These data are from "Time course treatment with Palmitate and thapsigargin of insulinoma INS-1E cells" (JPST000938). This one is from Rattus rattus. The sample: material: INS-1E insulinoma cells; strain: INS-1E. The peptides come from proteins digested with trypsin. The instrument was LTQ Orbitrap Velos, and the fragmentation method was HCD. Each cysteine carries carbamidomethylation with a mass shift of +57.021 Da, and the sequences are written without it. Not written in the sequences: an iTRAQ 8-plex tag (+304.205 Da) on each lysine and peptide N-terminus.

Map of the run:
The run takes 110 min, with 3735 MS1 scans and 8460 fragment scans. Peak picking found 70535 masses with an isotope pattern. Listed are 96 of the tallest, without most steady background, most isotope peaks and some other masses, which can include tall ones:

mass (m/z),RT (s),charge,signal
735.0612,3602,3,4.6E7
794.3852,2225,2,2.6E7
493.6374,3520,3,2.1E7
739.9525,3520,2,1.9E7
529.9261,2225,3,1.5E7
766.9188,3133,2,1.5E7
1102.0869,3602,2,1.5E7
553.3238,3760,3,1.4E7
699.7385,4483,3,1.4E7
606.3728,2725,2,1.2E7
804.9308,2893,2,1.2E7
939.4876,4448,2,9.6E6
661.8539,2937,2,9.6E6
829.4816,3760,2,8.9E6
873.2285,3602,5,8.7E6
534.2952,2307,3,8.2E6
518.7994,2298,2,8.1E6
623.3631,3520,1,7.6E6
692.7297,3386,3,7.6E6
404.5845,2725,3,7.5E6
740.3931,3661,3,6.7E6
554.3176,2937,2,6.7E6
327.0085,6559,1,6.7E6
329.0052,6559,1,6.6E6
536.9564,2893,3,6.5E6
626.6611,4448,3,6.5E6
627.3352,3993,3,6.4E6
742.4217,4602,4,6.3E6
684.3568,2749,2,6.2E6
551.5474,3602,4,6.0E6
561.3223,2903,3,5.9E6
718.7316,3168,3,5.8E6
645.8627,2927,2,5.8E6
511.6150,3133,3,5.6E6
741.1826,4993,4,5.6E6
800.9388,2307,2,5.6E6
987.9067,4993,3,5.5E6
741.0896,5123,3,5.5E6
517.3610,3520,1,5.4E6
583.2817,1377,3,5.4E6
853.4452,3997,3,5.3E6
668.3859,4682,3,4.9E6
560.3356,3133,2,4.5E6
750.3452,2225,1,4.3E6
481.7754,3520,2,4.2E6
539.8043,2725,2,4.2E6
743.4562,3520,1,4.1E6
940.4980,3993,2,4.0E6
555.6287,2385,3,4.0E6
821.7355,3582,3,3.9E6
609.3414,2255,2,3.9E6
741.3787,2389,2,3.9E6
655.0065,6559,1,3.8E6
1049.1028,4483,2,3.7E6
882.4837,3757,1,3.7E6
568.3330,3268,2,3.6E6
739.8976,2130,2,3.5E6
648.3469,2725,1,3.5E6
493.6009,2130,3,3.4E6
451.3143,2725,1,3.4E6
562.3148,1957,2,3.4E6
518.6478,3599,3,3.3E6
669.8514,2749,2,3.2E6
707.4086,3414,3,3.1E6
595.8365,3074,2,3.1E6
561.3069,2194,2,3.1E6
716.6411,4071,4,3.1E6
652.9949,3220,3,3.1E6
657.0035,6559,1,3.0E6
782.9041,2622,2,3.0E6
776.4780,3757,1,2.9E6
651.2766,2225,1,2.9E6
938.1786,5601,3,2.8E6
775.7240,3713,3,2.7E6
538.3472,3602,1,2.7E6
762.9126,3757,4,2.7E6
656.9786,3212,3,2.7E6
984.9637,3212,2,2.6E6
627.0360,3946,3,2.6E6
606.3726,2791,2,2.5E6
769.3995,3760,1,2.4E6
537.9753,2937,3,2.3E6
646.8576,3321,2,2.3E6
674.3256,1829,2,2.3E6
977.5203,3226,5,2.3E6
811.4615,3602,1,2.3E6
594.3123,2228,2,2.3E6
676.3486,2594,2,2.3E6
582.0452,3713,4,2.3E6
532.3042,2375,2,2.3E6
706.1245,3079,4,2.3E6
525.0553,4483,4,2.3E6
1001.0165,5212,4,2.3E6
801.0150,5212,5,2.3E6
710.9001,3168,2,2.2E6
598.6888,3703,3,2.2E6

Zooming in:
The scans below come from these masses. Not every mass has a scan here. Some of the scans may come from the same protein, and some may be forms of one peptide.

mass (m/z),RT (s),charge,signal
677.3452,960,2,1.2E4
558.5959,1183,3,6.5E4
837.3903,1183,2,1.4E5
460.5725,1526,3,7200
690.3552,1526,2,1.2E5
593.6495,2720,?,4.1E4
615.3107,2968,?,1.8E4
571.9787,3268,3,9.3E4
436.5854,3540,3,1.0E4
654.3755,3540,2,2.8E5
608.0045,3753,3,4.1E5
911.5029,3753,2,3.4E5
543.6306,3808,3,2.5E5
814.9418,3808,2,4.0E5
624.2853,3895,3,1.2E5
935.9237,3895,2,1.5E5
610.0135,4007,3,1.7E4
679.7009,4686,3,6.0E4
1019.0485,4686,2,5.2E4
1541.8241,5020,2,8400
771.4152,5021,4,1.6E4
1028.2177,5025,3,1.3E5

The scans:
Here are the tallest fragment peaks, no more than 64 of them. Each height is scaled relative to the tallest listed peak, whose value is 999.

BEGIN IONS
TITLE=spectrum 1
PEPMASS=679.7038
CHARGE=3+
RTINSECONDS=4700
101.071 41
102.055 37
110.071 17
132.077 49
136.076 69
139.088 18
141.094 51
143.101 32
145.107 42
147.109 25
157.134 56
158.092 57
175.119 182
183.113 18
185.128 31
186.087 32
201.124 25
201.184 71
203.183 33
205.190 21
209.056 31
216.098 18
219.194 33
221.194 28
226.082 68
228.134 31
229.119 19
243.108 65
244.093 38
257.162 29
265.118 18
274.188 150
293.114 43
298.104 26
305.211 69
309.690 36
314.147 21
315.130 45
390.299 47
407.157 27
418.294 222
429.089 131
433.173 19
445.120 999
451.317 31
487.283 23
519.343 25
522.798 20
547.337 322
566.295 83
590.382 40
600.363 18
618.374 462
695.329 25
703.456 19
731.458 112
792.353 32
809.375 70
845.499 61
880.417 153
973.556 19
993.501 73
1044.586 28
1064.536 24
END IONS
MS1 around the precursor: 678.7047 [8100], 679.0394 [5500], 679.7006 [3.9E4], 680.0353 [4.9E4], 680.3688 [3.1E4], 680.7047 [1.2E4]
Likeliest peptide: IEAINQAIANEYEVR (0.99)
Ions assigned: b3 at 618.374; b2 at 547.337; b1 at 418.294; y1 at 175.119; y7 at 880.417; y2 at 274.188; b4 at 731.458; y4 at 566.295; y8 at 993.501; y6 at 809.375; Y immonium at 136.076; tag ion at 305.211; NE-H2O internal at 226.082; NQ internal at 243.108; b5 at 845.499; y1-NH3 at 158.092; AI-CO internal at 157.134; a1 at 390.299; ANE internal at 315.130; EY internal at 293.114; Q immonium at 101.071; a3 at 590.382; NE internal at 244.093; E immonium at 102.055; AN internal at 186.087; y6-NH3 at 792.353; IN internal at 228.134; AI internal at 185.128; y2-NH3 at 257.162; b7 at 1044.586; NEY internal at 407.157; a2 at 519.343; EV-CO internal at 201.124; y5 at 695.329; y9 at 1064.536; NQA internal at 314.147; b6 at 973.556; a4 at 703.456; EV internal at 229.119; EY-CO internal at 265.118; NE-CO internal at 216.098; b3-H2O at 600.363

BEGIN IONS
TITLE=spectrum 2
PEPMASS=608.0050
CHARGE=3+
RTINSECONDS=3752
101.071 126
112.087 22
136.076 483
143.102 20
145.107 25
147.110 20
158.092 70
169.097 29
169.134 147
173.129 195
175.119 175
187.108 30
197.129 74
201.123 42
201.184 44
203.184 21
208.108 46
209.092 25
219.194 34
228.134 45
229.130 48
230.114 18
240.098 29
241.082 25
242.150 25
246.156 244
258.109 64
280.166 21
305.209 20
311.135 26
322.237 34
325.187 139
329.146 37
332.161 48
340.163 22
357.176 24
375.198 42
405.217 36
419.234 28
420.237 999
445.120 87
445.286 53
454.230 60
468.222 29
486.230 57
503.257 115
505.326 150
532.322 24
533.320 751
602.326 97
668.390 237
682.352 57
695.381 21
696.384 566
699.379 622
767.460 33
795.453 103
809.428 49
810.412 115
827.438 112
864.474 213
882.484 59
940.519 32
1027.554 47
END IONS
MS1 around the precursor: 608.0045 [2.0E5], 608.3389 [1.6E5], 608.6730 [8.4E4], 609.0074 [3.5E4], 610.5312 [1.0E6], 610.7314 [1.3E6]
Likeliest peptide: DLYVSIQPVQEAR (0.99)
Ions assigned: b1 at 420.237; b2 at 533.320; y6 at 699.379; b3 at 696.384; Y immonium at 136.076; y2 at 246.156; a3 at 668.390; b5-H2O at 864.474; SI-CO internal at 173.129; y1 at 175.119; a2 at 505.326; PV-CO internal at 169.134; QPV internal at 325.187; Q immonium at 101.071; y4 at 503.257; y7-NH3 at 810.412; y7 at 827.438; b4 at 795.453; y5 at 602.326; PV internal at 197.129; y1-NH3 at 158.092; QE internal at 258.109; PVQE internal at 454.230; b5 at 882.484; y4-NH3 at 486.230; y6-NH3 at 682.352; y7-H2O at 809.428; y2-NH3 at 229.130; y9 at 1027.554; VQ internal at 228.134; y3 at 375.198; SI internal at 201.123; QEA internal at 329.146; y7-H2O 2+ at 405.217; a4 at 767.460; y8 at 940.519; VS internal at 187.108; VS-H2O internal at 169.097; QE-H2O internal at 240.098; QEA-H2O internal at 311.135; IQ internal at 242.150; VQE internal at 357.176; R-NH3 immonium at 112.087; tag ion at 305.209; QE-CO internal at 230.114

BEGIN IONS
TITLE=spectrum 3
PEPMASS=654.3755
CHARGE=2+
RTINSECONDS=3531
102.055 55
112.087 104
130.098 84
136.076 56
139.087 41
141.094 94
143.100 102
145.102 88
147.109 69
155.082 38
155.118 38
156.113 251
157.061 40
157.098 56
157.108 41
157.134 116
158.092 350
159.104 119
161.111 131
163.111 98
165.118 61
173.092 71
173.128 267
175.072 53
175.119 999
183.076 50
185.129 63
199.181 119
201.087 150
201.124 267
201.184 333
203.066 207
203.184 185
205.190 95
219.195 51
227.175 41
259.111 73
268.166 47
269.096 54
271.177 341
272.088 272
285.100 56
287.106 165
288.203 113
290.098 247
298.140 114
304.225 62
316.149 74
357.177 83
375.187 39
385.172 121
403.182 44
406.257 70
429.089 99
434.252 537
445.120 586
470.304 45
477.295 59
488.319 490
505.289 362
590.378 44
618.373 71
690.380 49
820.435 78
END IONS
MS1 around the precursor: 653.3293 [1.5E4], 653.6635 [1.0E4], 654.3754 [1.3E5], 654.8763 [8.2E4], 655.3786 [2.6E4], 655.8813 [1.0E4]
Likeliest peptide: EAISDSLLR (0.99)
Ions assigned: y1 at 175.119; b1 at 434.252; y4 at 488.319; b2 at 505.289; y1-NH3 at 158.092; y2-NH3 at 271.177; SDS-H2O internal at 272.088; SDS internal at 290.098; ISD-H2O internal at 298.140; y2 at 288.203; R-NH3 immonium at 112.087; b5 at 820.435; ISD internal at 316.149; b3 at 618.373; a1 at 406.257; a2 at 477.295; E immonium at 102.055; y6 at 690.380; y4-H2O at 470.304; a3 at 590.378; ISDS internal at 403.182; y1-H2O at 157.108

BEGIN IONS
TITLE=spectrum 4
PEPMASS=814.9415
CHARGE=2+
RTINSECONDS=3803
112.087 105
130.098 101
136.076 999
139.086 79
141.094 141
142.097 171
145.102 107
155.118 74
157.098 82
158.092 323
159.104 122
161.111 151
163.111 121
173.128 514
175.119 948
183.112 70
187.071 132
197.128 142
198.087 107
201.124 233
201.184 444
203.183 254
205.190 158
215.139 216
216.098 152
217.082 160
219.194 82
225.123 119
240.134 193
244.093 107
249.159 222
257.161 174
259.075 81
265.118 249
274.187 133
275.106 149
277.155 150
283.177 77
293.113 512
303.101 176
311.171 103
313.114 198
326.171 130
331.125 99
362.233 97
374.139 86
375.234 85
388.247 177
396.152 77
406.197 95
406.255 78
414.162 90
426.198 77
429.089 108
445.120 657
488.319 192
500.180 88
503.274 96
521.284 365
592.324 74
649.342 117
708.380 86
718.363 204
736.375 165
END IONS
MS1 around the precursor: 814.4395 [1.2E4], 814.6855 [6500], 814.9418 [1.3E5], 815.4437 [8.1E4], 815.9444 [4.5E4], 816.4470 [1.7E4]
Likeliest peptide: TDAGSLYELTVR (0.99)
Ions assigned: Y immonium at 136.076; y1 at 175.119; b2 at 521.284; y1-NH3 at 158.092; b5-H2O at 718.363; y4 at 488.319; y2-NH3 at 257.161; b5 at 736.375; AGS internal at 216.098; y2 at 274.187; b4 at 649.342; DAG internal at 244.093; AGS-H2O internal at 198.087; R-NH3 immonium at 112.087; DAGS internal at 331.125; b2-H2O at 503.274; LYE internal at 406.197; a5 at 708.380; y3 at 375.234; b1 at 406.255; b3 at 592.324

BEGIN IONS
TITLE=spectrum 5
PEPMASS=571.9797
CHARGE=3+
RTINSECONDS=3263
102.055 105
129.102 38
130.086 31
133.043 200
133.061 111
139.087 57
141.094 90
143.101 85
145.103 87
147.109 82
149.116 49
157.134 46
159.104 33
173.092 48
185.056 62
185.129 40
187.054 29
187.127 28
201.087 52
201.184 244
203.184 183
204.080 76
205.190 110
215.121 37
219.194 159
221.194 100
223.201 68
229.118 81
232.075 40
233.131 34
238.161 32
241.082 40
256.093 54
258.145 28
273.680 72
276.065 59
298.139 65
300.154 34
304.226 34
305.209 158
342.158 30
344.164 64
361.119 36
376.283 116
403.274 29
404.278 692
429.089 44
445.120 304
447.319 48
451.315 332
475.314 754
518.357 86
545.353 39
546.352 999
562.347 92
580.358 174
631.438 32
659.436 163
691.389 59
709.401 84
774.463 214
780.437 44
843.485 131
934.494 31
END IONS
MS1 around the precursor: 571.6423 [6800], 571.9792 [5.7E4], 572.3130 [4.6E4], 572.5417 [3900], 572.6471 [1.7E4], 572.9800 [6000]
Likeliest peptide: VAALDCAEEK (0.99)
Ions assigned: b3 at 546.352; b2 at 475.314; b1 at 404.278; y1 at 451.315; b5 at 774.463; C(cam) immonium at 133.043; y2 at 580.358; b4 at 659.436; tag ion at 305.209; a1 at 376.283; E immonium at 102.055; y2-H2O at 562.347; a3 at 518.357; y3 at 709.401; LD internal at 229.118; CA-CO internal at 204.080; DC internal at 276.065; y3-H2O at 691.389; AE internal at 201.087; a2 at 447.319; AE-CO internal at 173.092; AL-CO internal at 157.134; y4 at 780.437; AL internal at 185.129; CA internal at 232.075; CAE internal at 361.119; ALD internal at 300.154; a4 at 631.438; b6 at 934.494

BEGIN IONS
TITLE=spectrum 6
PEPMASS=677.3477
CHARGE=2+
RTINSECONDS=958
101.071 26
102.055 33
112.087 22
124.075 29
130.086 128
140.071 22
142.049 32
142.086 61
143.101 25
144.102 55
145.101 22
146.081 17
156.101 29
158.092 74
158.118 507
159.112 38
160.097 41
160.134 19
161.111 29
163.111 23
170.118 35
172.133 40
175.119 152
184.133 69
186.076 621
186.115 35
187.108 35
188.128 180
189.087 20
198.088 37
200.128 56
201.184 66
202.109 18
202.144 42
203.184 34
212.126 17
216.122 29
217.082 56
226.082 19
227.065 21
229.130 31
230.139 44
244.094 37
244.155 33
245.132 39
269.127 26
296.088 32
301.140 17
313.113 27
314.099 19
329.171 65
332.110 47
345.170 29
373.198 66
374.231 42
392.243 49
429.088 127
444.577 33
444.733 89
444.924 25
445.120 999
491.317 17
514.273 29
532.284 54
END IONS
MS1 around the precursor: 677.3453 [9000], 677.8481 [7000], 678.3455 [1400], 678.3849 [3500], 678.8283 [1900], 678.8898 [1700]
Likeliest peptide: SVSEDQSAAR (0.90)
Ions assigned: y1 at 175.119; y1-NH3 at 158.092; y5 at 532.284; b1 at 392.243; E immonium at 102.055; y2-NH3 at 229.130; y5-H2O at 514.273; Q immonium at 101.071; R-NH3 immonium at 112.087; b2 at 491.317

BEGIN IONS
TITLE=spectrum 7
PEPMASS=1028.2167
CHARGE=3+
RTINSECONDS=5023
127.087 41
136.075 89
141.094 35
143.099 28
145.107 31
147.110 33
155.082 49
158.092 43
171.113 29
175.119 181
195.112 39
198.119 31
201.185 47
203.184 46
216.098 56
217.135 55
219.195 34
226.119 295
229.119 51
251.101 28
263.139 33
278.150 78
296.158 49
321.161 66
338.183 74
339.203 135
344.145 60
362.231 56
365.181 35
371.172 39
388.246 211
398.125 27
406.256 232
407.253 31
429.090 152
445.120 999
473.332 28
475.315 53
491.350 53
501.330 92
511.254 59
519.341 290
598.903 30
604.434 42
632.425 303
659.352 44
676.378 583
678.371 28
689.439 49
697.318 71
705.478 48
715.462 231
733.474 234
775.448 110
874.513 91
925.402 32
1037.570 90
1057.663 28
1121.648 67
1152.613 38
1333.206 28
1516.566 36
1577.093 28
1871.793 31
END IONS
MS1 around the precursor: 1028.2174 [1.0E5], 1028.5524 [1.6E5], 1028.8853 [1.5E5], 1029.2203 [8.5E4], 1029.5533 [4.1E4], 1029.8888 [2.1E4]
Likeliest peptide: TILTPFSGPPTSQADLDYVVPQIYR (0.99)
Ions assigned: y5 at 676.378; b3 at 632.425; PQ internal at 226.119; b2 at 519.341; b4 at 733.474; b1 at 406.256; b4-H2O at 715.462; y1 at 175.119; PQI internal at 339.203; y6 at 775.448; b2-H2O at 501.330; y7 at 874.513; y8 at 1037.570; Y immonium at 136.075; PPT-H2O internal at 278.150; y2 at 338.183; b8 at 1121.648; y2-NH3 at 321.161; DLD internal at 344.145; PPTSQ internal at 511.254; SQ internal at 216.098; a2 at 491.350; DL internal at 229.119; GP internal at 155.082; PPT internal at 296.158; a4 at 705.478; y5-NH3 at 659.352; y1-NH3 at 158.092; a3 at 604.434; GP-CO internal at 127.087; PP internal at 195.112; y9 at 1152.613; YV internal at 263.139; PQ-CO internal at 198.119; b1 isotope at 407.253

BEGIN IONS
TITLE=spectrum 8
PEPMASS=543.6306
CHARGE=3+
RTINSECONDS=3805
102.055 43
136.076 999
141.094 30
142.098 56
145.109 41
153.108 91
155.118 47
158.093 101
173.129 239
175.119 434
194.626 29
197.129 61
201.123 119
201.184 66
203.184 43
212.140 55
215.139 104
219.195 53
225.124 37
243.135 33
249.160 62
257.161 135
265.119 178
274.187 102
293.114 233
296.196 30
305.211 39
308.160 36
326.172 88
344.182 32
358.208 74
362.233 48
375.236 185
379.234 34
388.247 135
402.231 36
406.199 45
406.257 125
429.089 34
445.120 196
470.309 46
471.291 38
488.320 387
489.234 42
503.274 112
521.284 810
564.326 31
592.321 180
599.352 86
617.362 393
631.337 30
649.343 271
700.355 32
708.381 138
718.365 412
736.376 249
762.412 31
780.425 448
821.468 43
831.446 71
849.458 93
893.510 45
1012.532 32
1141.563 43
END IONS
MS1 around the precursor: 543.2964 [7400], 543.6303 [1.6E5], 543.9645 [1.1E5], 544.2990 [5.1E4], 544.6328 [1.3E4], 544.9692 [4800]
The same neutral mass as scan 4, at another charge and at about the same time. The peaks in common include that scan's b2, b3, b4, b5, y1, y2, y3 and y4.
Likeliest peptide: TDAGSLYELTVR (0.99)
Ions assigned: Y immonium at 136.076; b2 at 521.284; y6 at 780.425; y1 at 175.119; b5-H2O at 718.365; y5 at 617.362; y4 at 488.320; b4 at 649.343; b5 at 736.376; SL-CO internal at 173.129; YE internal at 293.114; y3 at 375.236; b3 at 592.321; YE-CO internal at 265.119; a5 at 708.381; y2-NH3 at 257.161; b1 at 406.257; SL internal at 201.123; b2-H2O at 503.274; LT internal at 215.139; y2 at 274.187; y1-NH3 at 158.093; b6 at 849.458; ELT-H2O internal at 326.172; y5-H2O at 599.352; y3-NH3 at 358.208; b6-H2O at 831.446; LT-H2O internal at 197.129; y4-H2O at 470.309; y7 at 893.510; LYE internal at 406.199; b8 at 1141.563; a6 at 821.468; E immonium at 102.055; tag ion at 305.211; y4-NH3 at 471.291; EL-H2O internal at 225.124; EL internal at 243.135; ELT internal at 344.182; b7 at 1012.532; a3 at 564.326; y6-H2O at 762.412; b4-H2O at 631.337

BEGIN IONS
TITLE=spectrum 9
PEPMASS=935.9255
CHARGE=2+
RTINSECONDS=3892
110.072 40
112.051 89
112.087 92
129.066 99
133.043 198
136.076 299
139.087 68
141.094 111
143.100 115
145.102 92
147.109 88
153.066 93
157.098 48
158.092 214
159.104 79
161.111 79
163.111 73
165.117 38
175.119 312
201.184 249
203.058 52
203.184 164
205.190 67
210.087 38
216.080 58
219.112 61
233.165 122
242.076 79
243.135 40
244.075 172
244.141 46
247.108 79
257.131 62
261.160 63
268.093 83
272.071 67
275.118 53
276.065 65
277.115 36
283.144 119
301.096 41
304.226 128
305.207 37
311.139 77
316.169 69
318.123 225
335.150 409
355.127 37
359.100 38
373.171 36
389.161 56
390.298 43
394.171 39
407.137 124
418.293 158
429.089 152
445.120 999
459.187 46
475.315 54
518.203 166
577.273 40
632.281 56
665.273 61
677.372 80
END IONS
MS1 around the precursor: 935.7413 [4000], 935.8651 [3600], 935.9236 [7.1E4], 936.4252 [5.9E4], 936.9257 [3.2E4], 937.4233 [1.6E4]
Likeliest peptide: LGSDCM(+15.99)YFLECR (0.99)
Ions assigned: y2 at 335.150; y1 at 175.119; Y immonium at 136.076; y2-NH3 at 318.123; y1-NH3 at 158.092; C(cam) immonium at 133.043; b1 at 418.293; R-NH3 immonium at 112.087; b4 at 677.372; b2 at 475.315; a1 at 390.298; y4 at 577.273; tag ion at 305.207

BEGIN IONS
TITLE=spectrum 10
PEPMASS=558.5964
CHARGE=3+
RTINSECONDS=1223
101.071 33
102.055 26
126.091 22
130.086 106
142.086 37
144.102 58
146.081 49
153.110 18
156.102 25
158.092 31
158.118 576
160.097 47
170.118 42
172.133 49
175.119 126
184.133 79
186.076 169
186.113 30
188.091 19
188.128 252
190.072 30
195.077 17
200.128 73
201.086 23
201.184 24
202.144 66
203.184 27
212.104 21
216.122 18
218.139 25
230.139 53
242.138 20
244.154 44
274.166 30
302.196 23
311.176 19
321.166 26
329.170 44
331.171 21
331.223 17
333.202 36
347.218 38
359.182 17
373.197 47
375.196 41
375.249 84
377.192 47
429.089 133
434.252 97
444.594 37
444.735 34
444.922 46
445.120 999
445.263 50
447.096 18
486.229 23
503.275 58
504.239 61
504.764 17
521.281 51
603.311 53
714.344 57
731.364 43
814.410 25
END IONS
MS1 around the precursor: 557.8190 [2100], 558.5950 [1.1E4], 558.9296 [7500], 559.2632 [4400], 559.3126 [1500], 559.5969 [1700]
Likeliest peptide: ESM(+15.99)QM(+15.99)QVEAER (0.90)
Ions assigned: y1 at 175.119; b1 at 434.252; y4 at 504.239; b2-H2O at 503.275; y6-NH3 at 714.344; y5 at 603.311; b2 at 521.281; y6 at 731.364; y3 at 375.196; Q immonium at 101.071; y1-NH3 at 158.092; E immonium at 102.055; y7-CH4SO at 814.410; y4-H2O at 486.229

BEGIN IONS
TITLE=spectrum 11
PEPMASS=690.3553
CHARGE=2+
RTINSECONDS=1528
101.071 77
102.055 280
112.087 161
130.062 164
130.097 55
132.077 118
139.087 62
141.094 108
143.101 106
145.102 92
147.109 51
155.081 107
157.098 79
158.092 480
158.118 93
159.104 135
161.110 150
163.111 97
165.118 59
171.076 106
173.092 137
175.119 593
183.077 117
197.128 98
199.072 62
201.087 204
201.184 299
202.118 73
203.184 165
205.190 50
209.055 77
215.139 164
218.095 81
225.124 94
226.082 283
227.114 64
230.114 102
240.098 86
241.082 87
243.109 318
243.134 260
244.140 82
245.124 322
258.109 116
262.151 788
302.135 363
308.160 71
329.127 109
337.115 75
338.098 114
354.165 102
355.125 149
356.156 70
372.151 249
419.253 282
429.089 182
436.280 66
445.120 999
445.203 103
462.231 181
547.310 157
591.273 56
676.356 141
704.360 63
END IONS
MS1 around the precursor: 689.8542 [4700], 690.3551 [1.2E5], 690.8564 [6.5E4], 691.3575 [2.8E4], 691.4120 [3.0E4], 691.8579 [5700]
Likeliest peptide: NQELEAESR (0.99)
Ions assigned: y2 at 262.151; y1 at 175.119; y1-NH3 at 158.092; y2-NH3 at 245.124; b1 at 419.253; E immonium at 102.055; y4 at 462.231; R-NH3 immonium at 112.087; b2 at 547.310; b3 at 676.356; y4-NH3 at 445.203; y2-H2O at 244.140; Q immonium at 101.071; y6 at 704.360; y5 at 591.273

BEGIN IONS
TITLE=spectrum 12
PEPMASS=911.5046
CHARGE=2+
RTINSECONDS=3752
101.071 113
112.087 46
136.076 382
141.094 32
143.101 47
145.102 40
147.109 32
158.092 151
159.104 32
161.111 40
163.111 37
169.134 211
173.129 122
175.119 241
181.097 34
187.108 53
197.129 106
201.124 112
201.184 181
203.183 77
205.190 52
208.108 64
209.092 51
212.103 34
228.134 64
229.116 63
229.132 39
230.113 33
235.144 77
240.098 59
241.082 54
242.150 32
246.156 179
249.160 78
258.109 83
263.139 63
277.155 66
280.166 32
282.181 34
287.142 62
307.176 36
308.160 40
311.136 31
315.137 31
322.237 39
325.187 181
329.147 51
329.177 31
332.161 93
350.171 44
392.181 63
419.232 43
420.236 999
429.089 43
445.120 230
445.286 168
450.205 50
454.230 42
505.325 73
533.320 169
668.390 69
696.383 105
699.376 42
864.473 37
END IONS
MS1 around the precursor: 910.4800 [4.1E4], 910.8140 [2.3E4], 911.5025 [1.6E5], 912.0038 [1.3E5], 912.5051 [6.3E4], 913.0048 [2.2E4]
Same neutral mass as scan 2, at another charge and at about the same time. Recurring here: scan 2's b1, b2, b3, y1, y2 and y6.
Likeliest peptide: DLYVSIQPVQEAR (0.99)
Ions assigned: b1 at 420.236; Y immonium at 136.076; y1 at 175.119; PV-CO internal at 169.134; QPV internal at 325.187; y2 at 246.156; b2 at 533.320; y1-NH3 at 158.092; SI-CO internal at 173.129; Q immonium at 101.071; SI internal at 201.124; PV internal at 197.129; b3 at 696.383; YVS-H2O internal at 332.161; QE internal at 258.109; LY-CO internal at 249.160; YV-CO internal at 235.144; a2 at 505.325; a3 at 668.390; LY internal at 277.155; VQ internal at 228.134; YV internal at 263.139; QE-H2O internal at 240.098; VS internal at 187.108; QEA internal at 329.147; R-NH3 immonium at 112.087; YVS internal at 350.171; PVQE internal at 454.230; y6 at 699.376; y2-NH3 at 229.132; b5-H2O at 864.473; QE-CO internal at 230.113; IQ internal at 242.150; QEA-H2O internal at 311.136; SIQ internal at 329.177

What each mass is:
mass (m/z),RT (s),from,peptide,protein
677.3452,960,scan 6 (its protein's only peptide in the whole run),SVSEDQSAAR,Armcx4 (rests on one peptide)
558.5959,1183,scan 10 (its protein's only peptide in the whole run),ESM(+15.99)QM(+15.99)QVEAER,Stoml2 (rests on one peptide)
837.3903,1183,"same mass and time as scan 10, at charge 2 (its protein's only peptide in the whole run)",ESM(+15.99)QM(+15.99)QVEAER,Stoml2 (rests on one peptide)
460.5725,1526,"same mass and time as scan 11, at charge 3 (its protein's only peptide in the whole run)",NQELEAESR,Protein CASP (A0ABK0LWE7) (rests on one peptide)
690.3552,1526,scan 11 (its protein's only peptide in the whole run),NQELEAESR,Protein CASP (A0ABK0LWE7) (rests on one peptide)
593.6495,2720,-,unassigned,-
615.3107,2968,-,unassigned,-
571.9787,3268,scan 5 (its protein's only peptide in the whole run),VAALDCAEEK,Qsox2 (rests on one peptide)
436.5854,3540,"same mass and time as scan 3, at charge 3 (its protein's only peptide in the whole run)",EAISDSLLR,Dhx33 (rests on one peptide)
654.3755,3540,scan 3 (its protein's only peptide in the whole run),EAISDSLLR,Dhx33 (rests on one peptide)
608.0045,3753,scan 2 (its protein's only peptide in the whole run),DLYVSIQPVQEAR,Rtca (rests on one peptide)
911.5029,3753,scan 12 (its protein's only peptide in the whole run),DLYVSIQPVQEAR,Rtca (rests on one peptide)
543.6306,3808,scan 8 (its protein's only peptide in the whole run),TDAGSLYELTVR,Fbxo2 (rests on one peptide)
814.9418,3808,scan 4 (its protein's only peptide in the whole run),TDAGSLYELTVR,Fbxo2 (rests on one peptide)
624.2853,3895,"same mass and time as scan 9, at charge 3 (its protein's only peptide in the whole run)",LGSDCM(+15.99)YFLECR,Rnf14 (rests on one peptide)
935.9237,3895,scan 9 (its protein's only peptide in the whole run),LGSDCM(+15.99)YFLECR,Rnf14 (rests on one peptide)
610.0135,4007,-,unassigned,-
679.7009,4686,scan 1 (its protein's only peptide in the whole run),IEAINQAIANEYEVR,Fam98a (rests on one peptide)
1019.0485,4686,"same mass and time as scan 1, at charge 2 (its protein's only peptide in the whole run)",IEAINQAIANEYEVR,Fam98a (rests on one peptide)
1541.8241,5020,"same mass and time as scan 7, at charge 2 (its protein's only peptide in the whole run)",TILTPFSGPPTSQADLDYVVPQIYR,Pigo (rests on one peptide)
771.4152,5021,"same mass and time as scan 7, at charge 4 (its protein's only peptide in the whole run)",TILTPFSGPPTSQADLDYVVPQIYR,Pigo (rests on one peptide)
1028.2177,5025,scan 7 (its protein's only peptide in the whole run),TILTPFSGPPTSQADLDYVVPQIYR,Pigo (rests on one peptide)